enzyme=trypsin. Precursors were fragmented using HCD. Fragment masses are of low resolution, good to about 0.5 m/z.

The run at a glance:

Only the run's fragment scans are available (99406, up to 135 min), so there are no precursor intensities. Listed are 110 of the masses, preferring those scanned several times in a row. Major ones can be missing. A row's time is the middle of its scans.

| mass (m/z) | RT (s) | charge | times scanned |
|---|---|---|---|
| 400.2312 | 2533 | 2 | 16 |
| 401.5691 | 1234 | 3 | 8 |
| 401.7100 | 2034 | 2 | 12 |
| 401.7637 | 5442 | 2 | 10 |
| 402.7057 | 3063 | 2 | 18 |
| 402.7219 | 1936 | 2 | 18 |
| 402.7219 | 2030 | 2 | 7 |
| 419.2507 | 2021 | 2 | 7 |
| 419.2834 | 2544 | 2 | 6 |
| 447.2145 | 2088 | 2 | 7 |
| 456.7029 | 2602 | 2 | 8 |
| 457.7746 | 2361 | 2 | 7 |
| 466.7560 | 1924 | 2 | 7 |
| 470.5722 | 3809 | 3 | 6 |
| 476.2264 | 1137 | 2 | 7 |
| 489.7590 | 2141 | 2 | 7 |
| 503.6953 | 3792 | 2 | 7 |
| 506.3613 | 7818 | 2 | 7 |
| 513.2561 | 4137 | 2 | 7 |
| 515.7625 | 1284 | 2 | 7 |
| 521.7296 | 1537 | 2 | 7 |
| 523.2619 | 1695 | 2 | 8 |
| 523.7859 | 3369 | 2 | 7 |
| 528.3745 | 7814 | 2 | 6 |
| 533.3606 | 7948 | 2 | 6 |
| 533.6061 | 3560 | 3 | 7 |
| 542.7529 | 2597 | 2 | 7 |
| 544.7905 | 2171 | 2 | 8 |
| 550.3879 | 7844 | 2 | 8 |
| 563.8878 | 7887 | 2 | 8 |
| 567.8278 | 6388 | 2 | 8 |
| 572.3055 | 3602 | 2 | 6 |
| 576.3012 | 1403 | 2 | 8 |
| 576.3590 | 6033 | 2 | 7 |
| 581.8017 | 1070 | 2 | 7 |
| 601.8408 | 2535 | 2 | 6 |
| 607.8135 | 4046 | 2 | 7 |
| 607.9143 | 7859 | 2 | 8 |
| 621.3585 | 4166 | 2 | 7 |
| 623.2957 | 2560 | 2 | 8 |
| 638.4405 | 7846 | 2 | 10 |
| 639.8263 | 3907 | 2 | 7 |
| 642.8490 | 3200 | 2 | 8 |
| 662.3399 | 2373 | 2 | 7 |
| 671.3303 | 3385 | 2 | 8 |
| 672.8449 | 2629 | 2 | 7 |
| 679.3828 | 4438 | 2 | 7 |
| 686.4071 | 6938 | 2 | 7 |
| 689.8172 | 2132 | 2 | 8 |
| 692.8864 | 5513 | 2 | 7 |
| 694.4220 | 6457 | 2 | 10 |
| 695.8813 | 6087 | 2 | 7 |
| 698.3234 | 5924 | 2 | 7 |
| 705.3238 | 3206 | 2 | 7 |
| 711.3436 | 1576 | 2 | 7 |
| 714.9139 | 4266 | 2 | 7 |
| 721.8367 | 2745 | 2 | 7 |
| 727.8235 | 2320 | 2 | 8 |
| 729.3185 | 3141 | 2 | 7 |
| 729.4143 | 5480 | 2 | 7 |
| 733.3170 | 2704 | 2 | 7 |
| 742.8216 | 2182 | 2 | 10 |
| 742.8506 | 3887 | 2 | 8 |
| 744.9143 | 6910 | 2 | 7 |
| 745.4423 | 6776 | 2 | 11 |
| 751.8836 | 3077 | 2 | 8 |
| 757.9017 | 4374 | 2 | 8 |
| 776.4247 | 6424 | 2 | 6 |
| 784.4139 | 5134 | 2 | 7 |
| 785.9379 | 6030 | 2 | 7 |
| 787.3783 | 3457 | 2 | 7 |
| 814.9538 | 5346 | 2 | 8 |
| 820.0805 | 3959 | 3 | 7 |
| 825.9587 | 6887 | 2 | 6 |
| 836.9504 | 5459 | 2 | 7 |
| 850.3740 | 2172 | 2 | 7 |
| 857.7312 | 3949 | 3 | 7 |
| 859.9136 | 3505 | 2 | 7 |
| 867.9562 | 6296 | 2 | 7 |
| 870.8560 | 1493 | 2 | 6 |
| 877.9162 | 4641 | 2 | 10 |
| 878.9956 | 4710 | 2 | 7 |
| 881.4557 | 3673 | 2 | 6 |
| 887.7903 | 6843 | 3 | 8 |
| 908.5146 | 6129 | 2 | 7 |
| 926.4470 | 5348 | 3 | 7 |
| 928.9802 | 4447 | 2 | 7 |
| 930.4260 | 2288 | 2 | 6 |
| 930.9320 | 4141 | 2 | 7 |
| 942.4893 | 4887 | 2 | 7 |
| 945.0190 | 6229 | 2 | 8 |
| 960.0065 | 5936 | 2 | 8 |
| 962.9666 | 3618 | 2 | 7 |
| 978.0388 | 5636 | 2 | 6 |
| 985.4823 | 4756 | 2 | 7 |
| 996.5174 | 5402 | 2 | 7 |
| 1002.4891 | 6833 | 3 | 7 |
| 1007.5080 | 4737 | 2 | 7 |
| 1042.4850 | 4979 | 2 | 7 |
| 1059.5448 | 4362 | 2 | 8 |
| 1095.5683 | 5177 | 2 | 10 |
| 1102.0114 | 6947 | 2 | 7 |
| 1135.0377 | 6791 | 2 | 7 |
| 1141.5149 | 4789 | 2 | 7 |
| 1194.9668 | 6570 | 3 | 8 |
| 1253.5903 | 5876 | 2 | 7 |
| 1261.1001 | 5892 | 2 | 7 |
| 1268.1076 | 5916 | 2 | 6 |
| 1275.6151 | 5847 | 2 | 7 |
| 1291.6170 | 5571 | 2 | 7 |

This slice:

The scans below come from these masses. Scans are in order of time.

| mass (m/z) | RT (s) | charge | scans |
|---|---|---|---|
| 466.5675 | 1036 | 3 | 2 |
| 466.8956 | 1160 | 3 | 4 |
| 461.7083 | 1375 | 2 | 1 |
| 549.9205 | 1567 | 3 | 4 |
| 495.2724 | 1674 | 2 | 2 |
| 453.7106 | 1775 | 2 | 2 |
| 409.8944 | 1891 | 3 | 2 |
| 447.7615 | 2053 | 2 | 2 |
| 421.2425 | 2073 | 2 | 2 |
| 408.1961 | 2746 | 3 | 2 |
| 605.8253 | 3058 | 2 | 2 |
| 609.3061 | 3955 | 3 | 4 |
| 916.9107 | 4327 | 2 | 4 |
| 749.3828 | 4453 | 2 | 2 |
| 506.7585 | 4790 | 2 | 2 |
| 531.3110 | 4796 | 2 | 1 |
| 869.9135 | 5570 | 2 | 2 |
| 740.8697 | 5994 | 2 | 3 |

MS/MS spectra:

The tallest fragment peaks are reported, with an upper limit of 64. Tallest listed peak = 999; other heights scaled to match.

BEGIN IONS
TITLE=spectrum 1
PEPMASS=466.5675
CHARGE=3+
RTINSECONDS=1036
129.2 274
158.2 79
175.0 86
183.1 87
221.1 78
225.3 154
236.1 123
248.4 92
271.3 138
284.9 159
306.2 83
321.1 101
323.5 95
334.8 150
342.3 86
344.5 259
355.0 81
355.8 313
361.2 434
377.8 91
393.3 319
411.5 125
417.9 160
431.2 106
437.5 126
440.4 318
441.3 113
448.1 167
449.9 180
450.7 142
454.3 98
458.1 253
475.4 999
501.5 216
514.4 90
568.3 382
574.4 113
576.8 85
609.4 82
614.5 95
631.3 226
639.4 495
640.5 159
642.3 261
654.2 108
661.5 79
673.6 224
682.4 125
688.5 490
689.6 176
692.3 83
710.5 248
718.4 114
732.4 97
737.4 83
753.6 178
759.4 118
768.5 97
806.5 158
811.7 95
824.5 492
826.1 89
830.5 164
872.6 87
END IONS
Assignments: 361.2: y3 +GER, 475.4: y4 +N, 574.4: y5 +V, 631.3: y6 +G, 688.5: y7 +G, 759.4: y8 +A, 830.5: y9 +A, 271.3: b3 +GGR, 568.3: b6 +PAE, 284.9: b6++, 639.4: b7 +A, 710.5: b8 +A, 355.8: b8++, 824.5: b10 +GG, 158.2: y1-NH3, 806.5: b10-H2O, 640.5: b7 isotope, 689.6: y7 isotope
Leading candidate: GGRPAEAAGGVNGER (0.99)

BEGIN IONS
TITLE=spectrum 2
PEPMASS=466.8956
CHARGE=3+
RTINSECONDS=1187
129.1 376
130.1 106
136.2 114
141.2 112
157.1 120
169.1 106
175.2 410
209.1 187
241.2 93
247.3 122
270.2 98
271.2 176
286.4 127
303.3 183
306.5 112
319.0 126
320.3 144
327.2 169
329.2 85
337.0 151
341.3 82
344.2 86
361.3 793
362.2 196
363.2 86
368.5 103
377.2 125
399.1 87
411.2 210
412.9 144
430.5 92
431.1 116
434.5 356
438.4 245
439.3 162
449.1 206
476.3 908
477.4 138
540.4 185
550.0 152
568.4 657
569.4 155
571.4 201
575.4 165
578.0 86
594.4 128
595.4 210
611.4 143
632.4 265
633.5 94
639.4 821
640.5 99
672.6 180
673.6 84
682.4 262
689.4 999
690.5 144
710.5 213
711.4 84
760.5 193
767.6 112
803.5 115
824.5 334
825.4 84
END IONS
Relative to scan 1, this peptide measures about 0.98 Da heavier. The peaks in common include scan 1's b3, b6, b7, b8, b10 and y3.
Assignments: 175.2: y1 +R, 361.3: y3 +GE, 476.3: y4 +N[+0.9840], 575.4: y5 +V, 632.4: y6 +G, 689.4: y7 +G, 760.5: y8 +A, 271.2: b3 +GGR, 136.2: b3++, 568.4: b6 +PAE, 639.4: b7 +A, 320.3: b7++, 710.5: b8 +A, 767.6: b9 +G, 824.5: b10 +G, 412.9: b10++, 344.2: y3-NH3, 362.2: y3 isotope, 477.4: y4 isotope, 569.4: b6 isotope, 633.5: y6 isotope, 640.5: b7 isotope, 690.5: y7 isotope, 711.4: b8 isotope, 825.4: b10 isotope
Leading candidate: GGRPAEAAGGVN[+0.9840]GER (0.95)

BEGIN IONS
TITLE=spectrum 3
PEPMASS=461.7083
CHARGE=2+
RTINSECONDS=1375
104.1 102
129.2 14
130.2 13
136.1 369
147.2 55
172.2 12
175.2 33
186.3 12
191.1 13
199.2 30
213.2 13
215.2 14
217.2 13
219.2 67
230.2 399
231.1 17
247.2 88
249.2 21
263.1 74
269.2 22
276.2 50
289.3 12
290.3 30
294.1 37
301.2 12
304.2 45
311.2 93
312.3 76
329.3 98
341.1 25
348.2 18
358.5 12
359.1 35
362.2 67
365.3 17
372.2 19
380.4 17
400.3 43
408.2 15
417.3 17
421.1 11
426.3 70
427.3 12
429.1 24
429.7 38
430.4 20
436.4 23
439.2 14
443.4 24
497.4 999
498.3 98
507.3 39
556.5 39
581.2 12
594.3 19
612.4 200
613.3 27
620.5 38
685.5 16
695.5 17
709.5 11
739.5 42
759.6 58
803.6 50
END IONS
Assignments: 175.2: y1 +R, 329.3: y3 +PG, 400.3: y4 +A, 497.4: y5 +P, 249.2: y5++, 612.4: y6 +D, 759.6: y7 +M[+15.9949], 311.2: b2 +YM[+15.9949], 426.3: b3 +D, 427.3: b3 isotope, 498.3: y5 isotope, 613.3: y6 isotope
Leading candidate: YM[+15.9949]DPAPGR (0.99)

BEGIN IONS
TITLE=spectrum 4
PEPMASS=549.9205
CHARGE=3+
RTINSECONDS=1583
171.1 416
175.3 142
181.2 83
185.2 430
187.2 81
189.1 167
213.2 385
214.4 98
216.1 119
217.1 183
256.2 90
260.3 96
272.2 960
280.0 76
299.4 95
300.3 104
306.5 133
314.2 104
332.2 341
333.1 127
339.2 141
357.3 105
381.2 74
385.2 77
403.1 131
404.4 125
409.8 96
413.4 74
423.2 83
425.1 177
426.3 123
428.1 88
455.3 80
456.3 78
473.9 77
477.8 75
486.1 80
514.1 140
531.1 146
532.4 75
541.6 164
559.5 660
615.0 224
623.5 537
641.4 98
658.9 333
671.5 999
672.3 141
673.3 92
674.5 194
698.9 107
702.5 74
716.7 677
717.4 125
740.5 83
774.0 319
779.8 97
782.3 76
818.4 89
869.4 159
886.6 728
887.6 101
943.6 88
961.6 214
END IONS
Assignments: 272.2: y2 +PR, 818.4: y7, 409.8: y7++, 473.9: y8++ +Q, 559.5: y10++ +GN, 623.5: y11++ +Q, 658.9: y12++ +A, 716.7: y13++ +D, 774.0: y14++ +D, 217.1: b2 +TD, 332.2: b3 +D, 403.1: b4 +A, 702.5: b7 +QGN, 671.5: y6-H2O, 314.2: b3-H2O, 385.2: b4-H2O, 189.1: a2, 531.1: y9++ or b5, 672.3: y6-H2O isotope
Leading candidate: TDDAQGNQEGGFRPR (0.99)

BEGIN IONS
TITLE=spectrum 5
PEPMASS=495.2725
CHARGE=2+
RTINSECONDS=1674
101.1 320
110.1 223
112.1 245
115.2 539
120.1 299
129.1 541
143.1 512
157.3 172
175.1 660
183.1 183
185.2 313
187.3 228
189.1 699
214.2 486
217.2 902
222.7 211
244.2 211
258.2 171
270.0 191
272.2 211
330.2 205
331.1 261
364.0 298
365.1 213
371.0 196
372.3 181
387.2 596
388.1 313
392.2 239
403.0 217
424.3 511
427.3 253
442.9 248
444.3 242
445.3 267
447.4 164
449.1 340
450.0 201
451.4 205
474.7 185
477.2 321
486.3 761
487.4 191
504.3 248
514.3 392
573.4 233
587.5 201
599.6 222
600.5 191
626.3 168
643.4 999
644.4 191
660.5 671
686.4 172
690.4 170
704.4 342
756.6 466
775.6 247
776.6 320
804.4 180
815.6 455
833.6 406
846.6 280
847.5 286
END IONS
Assignments: 175.1: y1 +R, 444.3: y3 +LR, 573.4: y4 +E, 660.5: y5 +S, 387.2: y6++ +I, 217.2: b2 +SE, 330.2: b3 +I, 815.6: b7, 427.3: y3-NH3, 189.1: a2, 331.1: y2 or y5++, 486.3: precursor-H2O++
Leading candidate: SEISELRR (0.95)

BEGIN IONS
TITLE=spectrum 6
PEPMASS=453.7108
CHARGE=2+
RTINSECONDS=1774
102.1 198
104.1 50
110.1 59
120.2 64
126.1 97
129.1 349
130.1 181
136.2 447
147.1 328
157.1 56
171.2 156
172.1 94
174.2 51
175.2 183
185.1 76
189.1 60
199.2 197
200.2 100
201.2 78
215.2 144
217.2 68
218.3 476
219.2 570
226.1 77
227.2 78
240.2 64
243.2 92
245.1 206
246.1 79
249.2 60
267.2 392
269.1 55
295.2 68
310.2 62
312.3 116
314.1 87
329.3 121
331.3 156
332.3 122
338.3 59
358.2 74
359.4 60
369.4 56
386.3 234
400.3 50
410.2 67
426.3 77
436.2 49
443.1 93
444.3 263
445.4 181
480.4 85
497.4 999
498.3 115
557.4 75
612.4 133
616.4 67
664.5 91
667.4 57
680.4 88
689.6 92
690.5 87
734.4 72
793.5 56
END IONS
Relative to scan 3, the neutral mass is about 16.00 Da lighter. Recurring here: that scan's y1, y3, y4, y5, y5++ and y6. Shifted by that mass: that scan's b2 to 295.2, b3 to 410.2.
Assignments: 175.2: y1 +R, 329.3: y3 +PG, 400.3: y4 +A, 497.4: y5 +P, 249.2: y5++, 612.4: y6 +D, 295.2: b2 +YM, 410.2: b3 +D, 157.1: y1-H2O, 215.2: y2-NH3, 312.3: y3-NH3, 480.4: y5-NH3, 267.2: a2, 104.1: immonium M, 498.3: y5 isotope
Leading candidate: YMDPAPGR (0.95)

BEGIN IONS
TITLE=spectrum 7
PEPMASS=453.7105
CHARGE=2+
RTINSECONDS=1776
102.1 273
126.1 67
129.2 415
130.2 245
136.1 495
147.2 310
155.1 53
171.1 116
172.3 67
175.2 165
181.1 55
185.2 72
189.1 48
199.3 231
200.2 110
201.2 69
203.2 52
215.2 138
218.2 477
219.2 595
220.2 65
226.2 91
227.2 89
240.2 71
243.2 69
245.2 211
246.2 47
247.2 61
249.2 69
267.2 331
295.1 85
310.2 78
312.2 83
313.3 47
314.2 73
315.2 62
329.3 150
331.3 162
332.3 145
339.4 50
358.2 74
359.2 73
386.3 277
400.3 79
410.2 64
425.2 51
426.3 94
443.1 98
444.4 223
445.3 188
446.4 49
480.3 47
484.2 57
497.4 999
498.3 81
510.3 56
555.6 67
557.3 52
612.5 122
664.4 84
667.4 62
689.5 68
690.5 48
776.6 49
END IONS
The same precursor as scan 6 and at about the same time. Shared peaks include that scan's b2, b3, y1, y3, y4, y5 and y6.
Assignments: 175.2: y1 +R, 329.3: y3 +PG, 400.3: y4 +A, 497.4: y5 +P, 612.5: y6 +D, 295.1: b2 +YM, 410.2: b3 +D, 215.2: y2-NH3, 312.2: y3-NH3, 480.3: y5-NH3, 267.2: a2, 498.3: y5 isotope
Leading candidate: YMDPAPGR (0.95)

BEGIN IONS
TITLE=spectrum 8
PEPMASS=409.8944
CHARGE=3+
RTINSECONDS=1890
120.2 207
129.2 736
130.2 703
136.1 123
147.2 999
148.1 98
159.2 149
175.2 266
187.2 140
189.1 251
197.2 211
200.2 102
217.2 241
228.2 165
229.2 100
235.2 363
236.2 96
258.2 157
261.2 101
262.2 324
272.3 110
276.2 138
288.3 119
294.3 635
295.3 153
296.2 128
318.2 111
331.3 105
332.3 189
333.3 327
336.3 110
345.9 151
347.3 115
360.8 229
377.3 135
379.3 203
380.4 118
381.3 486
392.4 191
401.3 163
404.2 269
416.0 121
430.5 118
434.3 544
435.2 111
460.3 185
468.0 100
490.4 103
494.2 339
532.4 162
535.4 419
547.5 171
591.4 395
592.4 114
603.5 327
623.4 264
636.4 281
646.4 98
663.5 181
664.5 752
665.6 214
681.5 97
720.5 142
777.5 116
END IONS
Assignments: 147.2: y1 +K, 276.2: y2 +E, 333.3: y3 +G, 434.3: y4 +T, 547.5: y5 +L, 416.0: y8++ +PGE, 494.2: y9++ +R, 681.5: b6, 129.2: y1-H2O, 258.2: y2-H2O, 381.3: b3-NH3, 404.2: precursor-H2O+++, 435.2: y4 isotope
Leading candidate: QLRPGELTGEK (0.99)

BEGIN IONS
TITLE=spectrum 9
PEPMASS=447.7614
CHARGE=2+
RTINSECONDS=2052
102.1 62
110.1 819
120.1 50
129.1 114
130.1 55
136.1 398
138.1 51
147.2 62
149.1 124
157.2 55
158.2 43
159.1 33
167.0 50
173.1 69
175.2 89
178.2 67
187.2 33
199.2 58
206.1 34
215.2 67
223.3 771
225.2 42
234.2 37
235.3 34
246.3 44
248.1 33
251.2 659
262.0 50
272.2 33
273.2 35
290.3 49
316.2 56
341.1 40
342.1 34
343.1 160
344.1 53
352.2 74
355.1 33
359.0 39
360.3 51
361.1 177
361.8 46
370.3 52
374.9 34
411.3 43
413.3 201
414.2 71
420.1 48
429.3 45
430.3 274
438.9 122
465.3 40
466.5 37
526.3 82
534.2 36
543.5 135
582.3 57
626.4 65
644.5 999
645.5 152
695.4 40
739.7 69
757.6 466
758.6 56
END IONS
Assignments: 175.2: y1 +R, 430.3: y4 +PTG, 543.5: y5 +L, 644.5: y6 +T, 757.6: y7 +L, 251.2: b2 +HL, 352.2: b3 +T, 465.3: b4 +L, 361.1: b7++ +PTG, 157.2: y1-H2O, 215.2: y2-NH3, 316.2: y3-NH3, 413.3: y4-NH3, 526.3: y5-NH3, 626.4: y6-H2O, 223.3: a2, 438.9: precursor-H2O++, 414.2: y4-NH3 isotope, 758.6: y7 isotope
Leading candidate: HLTLPTGR (0.99)

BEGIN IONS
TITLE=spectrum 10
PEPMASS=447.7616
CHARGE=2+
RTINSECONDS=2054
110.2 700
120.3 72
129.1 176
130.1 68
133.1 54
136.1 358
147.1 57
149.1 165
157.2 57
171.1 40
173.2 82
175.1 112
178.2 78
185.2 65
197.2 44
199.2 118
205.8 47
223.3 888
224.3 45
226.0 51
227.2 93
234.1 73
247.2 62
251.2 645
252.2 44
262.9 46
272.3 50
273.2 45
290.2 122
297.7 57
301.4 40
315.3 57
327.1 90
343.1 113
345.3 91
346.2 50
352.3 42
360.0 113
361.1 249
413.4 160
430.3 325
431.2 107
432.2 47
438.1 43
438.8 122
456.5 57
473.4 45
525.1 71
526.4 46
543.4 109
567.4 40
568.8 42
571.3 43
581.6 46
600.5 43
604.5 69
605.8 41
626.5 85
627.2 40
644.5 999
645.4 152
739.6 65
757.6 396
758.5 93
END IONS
The same precursor as scan 9 and at about the same time. The peaks in common include scan 9's b2, b3, y1, y4, y5, y6 and y7.
Assignments: 175.1: y1 +R, 430.3: y4 +PTG, 543.4: y5 +L, 644.5: y6 +T, 757.6: y7 +L, 251.2: b2 +HL, 352.3: b3 +T, 157.2: y1-H2O, 315.3: y3-H2O, 739.6: y7-H2O, 223.3: a2, 438.8: precursor-H2O++, 431.2: y4 isotope, 758.5: y7 isotope
Leading candidate: HLTLPTGR (0.95)

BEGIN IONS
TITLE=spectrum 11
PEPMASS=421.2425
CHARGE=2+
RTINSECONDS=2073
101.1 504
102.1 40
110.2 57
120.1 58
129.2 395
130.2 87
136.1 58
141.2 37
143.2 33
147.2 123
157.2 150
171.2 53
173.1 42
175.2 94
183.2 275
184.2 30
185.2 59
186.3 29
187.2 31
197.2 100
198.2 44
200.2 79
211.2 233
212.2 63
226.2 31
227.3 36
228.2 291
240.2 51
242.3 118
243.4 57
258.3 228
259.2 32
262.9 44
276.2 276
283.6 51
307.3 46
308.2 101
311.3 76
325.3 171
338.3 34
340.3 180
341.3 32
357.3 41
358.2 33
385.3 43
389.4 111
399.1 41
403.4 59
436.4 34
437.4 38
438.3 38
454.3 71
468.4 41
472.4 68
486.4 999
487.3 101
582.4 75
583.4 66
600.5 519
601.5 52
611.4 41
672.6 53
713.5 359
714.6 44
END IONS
Assignments: 147.2: y1 +K, 276.2: y2 +E, 389.4: y3 +I, 486.4: y4 +P, 600.5: y5 +N, 713.5: y6 +L, 129.2: b2 +GA, 242.3: b3 +L, 258.3: y2-H2O, 468.4: y4-H2O, 582.4: y5-H2O, 338.3: b4-H2O, 436.4: b5-NH3, 101.1: a2, 487.3: y4 isotope, 601.5: y5 isotope, 714.6: y6 isotope
Leading candidate: GALNPIEK (0.95)

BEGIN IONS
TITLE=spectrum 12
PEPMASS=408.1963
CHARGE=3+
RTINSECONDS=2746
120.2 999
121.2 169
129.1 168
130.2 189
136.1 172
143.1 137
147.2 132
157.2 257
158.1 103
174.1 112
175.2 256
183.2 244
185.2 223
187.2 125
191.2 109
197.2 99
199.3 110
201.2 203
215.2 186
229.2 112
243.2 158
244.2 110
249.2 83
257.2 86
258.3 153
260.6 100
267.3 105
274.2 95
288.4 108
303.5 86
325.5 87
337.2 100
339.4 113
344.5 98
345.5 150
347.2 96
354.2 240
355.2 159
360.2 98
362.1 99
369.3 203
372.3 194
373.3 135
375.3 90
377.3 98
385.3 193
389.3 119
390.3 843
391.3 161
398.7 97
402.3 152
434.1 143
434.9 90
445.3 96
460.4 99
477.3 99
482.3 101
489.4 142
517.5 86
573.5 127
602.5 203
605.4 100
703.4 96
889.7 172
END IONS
Assignments: 175.2: y1 +R, 390.3: y4 +GGT, 157.2: y1-H2O, 258.3: y2-H2O, 372.3: y4-H2O, 120.2: immonium F, 391.3: y4 isotope
Leading candidate: GSPC[+57.0215]ARGFGGTR (0.45)

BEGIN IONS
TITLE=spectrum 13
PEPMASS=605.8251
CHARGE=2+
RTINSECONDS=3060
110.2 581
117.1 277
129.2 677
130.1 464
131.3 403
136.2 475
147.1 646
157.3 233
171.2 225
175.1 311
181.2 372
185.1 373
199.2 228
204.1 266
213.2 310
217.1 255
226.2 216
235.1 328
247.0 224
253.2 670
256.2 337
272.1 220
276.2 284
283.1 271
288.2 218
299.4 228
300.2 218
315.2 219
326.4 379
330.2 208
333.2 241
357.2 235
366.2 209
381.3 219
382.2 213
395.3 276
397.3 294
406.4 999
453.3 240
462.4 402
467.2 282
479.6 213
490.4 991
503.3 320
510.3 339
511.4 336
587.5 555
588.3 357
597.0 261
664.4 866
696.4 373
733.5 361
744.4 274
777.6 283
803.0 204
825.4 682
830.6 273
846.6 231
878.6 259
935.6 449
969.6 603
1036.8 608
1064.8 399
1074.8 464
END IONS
Against scan 8, the neutral mass is about 17.03 Da lighter. The peaks in common include scan 8's y1, y2 and y3. Shifted by that mass: scan 8's b6 to 664.4.
Assignments: 147.1: y1 +K, 276.2: y2 +E, 333.2: y3 +G, 733.5: y7, 830.6: y8 +P, 381.3: b3 +[-17.0265]-QLR, 664.4: b6 +PGE, 777.6: b7 +L, 878.6: b8 +T, 935.6: b9 +G, 129.2: y1-H2O, 315.2: y3-H2O, 597.0: precursor-H2O++
Leading candidate: [-17.0265]-QLRPGELTGEK (0.99)

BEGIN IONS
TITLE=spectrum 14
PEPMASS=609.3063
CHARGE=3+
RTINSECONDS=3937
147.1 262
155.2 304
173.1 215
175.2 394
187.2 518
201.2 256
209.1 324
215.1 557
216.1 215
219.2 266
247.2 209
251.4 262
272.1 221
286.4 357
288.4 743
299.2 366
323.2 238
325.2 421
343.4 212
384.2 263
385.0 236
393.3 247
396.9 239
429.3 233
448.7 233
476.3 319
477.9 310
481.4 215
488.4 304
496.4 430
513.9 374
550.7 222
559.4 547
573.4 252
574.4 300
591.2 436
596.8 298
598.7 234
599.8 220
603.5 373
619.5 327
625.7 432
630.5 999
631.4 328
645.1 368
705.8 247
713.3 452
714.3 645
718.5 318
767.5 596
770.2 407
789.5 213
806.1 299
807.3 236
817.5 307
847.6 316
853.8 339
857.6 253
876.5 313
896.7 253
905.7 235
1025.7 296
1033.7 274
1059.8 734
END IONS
Assignments: 175.2: y1 +R, 288.4: y2 +I, 488.4: y4 +AE, 559.4: y5 +A, 630.5: y6 +A, 767.5: y7 +H, 384.2: y7++, 448.7: y8++ +E, 619.5: y11++ +EVL, 718.5: b6, 817.5: b7 +V, 705.8: b13++, 770.2: b14++ +E, 513.9: b14+++, 789.5: a7, 603.5: precursor-H2O+++, 631.4: y6 isotope
Leading candidate: DTTRDEVLEHAAAEIR (0.99)

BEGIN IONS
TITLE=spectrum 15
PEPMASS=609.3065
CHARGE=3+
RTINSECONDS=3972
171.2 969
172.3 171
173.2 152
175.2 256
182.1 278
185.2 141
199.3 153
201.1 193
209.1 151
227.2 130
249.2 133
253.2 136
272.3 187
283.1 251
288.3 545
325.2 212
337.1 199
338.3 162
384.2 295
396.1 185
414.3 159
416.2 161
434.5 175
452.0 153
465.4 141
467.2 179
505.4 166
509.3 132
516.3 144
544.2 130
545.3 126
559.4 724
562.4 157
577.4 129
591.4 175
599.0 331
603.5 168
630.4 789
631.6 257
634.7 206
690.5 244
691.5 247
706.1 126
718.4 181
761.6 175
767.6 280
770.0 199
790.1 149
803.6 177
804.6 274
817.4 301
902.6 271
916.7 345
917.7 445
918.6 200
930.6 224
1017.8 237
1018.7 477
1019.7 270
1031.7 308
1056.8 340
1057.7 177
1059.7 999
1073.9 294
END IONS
Same precursor as scan 14. Shared peaks include that scan's b7, b14++, y1, y2, y5, y6, y7 and y7++.
Assignments: 175.2: y1 +R, 288.3: y2 +I, 559.4: y5 +AAE, 630.4: y6 +A, 767.6: y7 +H, 384.2: y7++, 505.4: y9++ +LE, 718.4: b6, 817.4: b7 +V, 930.6: b8 +L, 599.0: b10++ +EH, 634.7: b11++ +A, 770.0: b14++ +AAE, 603.5: precursor-H2O+++, 631.6: y6 isotope
Leading candidate: DTTRDEVLEHAAAEIR (0.99)

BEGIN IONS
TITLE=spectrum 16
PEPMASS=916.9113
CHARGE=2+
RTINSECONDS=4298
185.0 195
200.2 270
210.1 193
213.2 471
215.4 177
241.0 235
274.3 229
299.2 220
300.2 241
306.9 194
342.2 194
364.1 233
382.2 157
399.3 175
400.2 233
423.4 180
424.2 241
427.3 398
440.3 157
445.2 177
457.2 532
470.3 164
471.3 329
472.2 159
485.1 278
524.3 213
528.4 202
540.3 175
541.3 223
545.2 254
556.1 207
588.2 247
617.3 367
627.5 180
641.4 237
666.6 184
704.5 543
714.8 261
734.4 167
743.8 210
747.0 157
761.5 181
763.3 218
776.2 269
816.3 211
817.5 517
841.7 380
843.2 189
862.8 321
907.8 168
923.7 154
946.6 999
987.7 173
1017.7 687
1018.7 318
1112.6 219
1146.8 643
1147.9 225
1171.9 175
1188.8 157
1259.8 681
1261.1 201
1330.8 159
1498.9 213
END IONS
Assignments: none made
Leading candidate: unidentified

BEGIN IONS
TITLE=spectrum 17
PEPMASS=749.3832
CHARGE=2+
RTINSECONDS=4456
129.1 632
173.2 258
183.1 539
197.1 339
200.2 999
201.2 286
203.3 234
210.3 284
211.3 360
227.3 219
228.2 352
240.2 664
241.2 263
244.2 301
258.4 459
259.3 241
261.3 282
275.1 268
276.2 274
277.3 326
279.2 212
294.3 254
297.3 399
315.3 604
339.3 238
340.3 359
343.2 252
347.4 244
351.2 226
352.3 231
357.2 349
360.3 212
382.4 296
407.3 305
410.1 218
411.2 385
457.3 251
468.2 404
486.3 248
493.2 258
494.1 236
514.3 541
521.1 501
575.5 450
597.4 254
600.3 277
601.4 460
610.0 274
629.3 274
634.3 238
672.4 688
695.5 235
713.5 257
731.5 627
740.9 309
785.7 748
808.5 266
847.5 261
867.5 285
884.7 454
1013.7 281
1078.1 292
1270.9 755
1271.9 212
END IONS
Assignments: 294.3: y2 +FK, 457.3: y3 +Y, 514.3: y4 +G, 601.4: y5 +S, 672.4: y6 +A, 785.7: y7 +L, 884.7: y8 +V, 1013.7: y9 +E, 228.2: b2 +QV, 357.2: b3 +E, 713.5: b6 +QEV, 276.2: y2-H2O, 277.3: y2-NH3, 867.5: y8-NH3, 210.3: b2-H2O, 339.3: b3-H2O, 340.3: b3-NH3, 468.2: b4-NH3, 597.4: b5-NH3, 808.5: b7-H2O, 200.2: a2
Leading candidate: QVEQEVLASGYFK (0.99)

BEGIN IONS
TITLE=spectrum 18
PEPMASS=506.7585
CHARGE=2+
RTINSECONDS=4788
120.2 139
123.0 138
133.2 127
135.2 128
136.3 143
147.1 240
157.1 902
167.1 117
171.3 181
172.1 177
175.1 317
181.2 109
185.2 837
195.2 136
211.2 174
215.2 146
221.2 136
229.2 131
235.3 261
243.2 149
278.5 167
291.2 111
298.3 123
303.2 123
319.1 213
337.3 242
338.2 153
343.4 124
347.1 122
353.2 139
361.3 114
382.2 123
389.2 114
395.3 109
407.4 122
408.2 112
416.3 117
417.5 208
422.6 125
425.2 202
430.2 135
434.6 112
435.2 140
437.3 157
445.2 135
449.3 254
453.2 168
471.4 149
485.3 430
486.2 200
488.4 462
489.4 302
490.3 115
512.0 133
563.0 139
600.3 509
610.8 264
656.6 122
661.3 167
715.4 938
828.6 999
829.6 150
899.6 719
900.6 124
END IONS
Assignments: 175.1: y1 +R, 485.3: y3 +FY, 600.3: y4 +D, 715.4: y5 +D, 828.6: y6 +L, 899.6: y7 +A, 185.2: b2 +LA, 298.3: b3 +L, 167.1: b2-H2O, 395.3: b4-H2O, 157.1: a2 or y1-H2O, 120.2: immonium F, 136.3: immonium Y, 829.6: y6 isotope, 900.6: y7 isotope
Leading candidate: LALDDFYR (0.99)

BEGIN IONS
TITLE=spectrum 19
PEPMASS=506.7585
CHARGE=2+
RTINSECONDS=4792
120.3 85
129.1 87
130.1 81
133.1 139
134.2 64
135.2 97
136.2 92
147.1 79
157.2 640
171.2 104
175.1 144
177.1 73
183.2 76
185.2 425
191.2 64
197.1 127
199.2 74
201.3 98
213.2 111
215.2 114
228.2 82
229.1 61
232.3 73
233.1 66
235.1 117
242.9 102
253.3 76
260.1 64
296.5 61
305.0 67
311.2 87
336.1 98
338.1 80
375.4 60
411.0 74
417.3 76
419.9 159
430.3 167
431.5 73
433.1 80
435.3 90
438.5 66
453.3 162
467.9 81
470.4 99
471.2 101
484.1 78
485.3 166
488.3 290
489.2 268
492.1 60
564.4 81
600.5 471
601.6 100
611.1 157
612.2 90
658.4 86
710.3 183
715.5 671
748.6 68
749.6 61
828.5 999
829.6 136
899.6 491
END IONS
Same precursor as scan 18 and at about the same time. The peaks in common include that scan's b2, y1, y3, y4, y5, y6 and y7.
Assignments: 175.1: y1 +R, 485.3: y3 +FY, 600.5: y4 +D, 715.5: y5 +D, 828.5: y6 +L, 899.6: y7 +A, 185.2: b2 +LA, 157.2: a2, 120.3: immonium F, 601.6: y4 isotope, 829.6: y6 isotope
Leading candidate: LALDDFYR (0.99)

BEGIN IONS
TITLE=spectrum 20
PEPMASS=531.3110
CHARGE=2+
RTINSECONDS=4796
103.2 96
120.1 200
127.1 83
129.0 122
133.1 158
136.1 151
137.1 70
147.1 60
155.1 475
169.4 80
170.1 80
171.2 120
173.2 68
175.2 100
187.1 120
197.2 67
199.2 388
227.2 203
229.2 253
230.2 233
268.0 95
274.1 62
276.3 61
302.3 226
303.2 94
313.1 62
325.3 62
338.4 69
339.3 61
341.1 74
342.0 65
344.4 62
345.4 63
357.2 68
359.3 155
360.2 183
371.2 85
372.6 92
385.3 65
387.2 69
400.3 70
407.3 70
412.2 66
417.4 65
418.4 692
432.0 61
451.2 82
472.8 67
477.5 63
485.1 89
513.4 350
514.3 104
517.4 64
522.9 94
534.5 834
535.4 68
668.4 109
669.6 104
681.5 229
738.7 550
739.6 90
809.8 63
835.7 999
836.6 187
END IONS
Assignments: 175.2: y1 +R, 338.4: y2 +Y, 534.5: y4 +PV, 268.0: y4++, 681.5: y5 +F, 738.7: y6 +G, 835.7: y7 +P, 418.4: y7++, 227.2: b2 +LL, 517.4: y4-NH3, 199.2: a2, 120.1: immonium F, 136.1: immonium Y, 535.4: y4 isotope, 739.6: y6 isotope, 836.6: y7 isotope
Leading candidate: LLPGFPVYR (0.99)

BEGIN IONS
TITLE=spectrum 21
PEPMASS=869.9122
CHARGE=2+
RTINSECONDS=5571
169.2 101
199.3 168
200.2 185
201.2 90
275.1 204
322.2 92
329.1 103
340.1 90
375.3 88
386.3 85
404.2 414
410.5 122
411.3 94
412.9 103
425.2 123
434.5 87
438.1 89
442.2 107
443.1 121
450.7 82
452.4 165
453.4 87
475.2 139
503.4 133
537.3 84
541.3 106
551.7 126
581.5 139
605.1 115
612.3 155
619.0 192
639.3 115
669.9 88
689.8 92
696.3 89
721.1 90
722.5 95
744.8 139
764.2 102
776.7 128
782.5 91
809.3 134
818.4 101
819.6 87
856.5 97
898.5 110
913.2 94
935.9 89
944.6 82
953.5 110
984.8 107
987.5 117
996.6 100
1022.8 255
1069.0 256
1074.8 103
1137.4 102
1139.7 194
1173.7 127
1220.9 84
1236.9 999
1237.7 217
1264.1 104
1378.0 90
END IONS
Assignments: 452.4: y4, 581.5: y5 +E, 696.3: y6 +D, 1139.7: y11, 1236.9: y12 +P, 619.0: y12++, 275.1: b2 +[-17.0265]-QY, 404.2: b3 +E, 503.4: b4 +V, 434.5: y4-H2O, 386.3: b3-H2O, 1237.7: y12 isotope
Leading candidate: [-17.0265]-QYEVPASATLDEASFK (0.99)

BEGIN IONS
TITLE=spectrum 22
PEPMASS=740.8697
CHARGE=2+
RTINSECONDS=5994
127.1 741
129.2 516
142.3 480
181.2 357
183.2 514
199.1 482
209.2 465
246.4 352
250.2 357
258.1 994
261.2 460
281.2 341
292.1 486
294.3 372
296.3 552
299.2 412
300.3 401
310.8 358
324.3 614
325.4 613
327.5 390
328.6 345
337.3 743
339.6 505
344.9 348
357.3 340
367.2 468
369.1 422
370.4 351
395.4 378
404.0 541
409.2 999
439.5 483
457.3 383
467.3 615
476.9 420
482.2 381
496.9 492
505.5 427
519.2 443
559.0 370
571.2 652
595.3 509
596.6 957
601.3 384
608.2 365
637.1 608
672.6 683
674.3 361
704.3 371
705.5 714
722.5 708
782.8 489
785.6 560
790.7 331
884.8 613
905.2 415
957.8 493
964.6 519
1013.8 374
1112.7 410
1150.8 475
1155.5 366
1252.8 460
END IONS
Against scan 17, this peptide measures about 17.03 Da lighter. Recurring here: that scan's y2, y3, y5, y6, y7, y8 and y9.
Assignments: 294.3: y2 +FK, 457.3: y3 +Y, 601.3: y5 +SG, 672.6: y6 +A, 785.6: y7 +L, 884.8: y8 +V, 1013.8: y9 +E, 183.2: a2
Leading candidate: [-17.0265]-QVEQEVLASGYFK (0.90)

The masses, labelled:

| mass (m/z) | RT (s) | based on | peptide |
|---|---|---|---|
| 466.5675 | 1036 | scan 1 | GGRPAEAAGGVNGER |
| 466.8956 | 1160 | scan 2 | GGRPAEAAGGVN[+0.9840]GER |
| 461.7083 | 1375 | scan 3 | YM[+15.9949]DPAPGR |
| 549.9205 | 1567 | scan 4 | TDDAQGNQEGGFRPR |
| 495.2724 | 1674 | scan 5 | SEISELRR |
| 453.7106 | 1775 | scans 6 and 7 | YMDPAPGR |
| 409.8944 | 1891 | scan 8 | QLRPGELTGEK |
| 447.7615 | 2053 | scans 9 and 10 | HLTLPTGR |
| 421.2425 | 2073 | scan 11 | GALNPIEK |
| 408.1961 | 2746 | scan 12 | GSPC[+57.0215]ARGFGGTR (only a guess) |
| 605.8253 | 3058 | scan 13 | [-17.0265]-QLRPGELTGEK |
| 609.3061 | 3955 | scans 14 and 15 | DTTRDEVLEHAAAEIR |
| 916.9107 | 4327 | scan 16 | unassigned |
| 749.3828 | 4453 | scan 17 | QVEQEVLASGYFK |
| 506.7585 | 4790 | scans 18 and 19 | LALDDFYR |
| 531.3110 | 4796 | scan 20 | LLPGFPVYR |
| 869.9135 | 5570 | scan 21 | [-17.0265]-QYEVPASATLDEASFK |
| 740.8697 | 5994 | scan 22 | [-17.0265]-QVEQEVLASGYFK |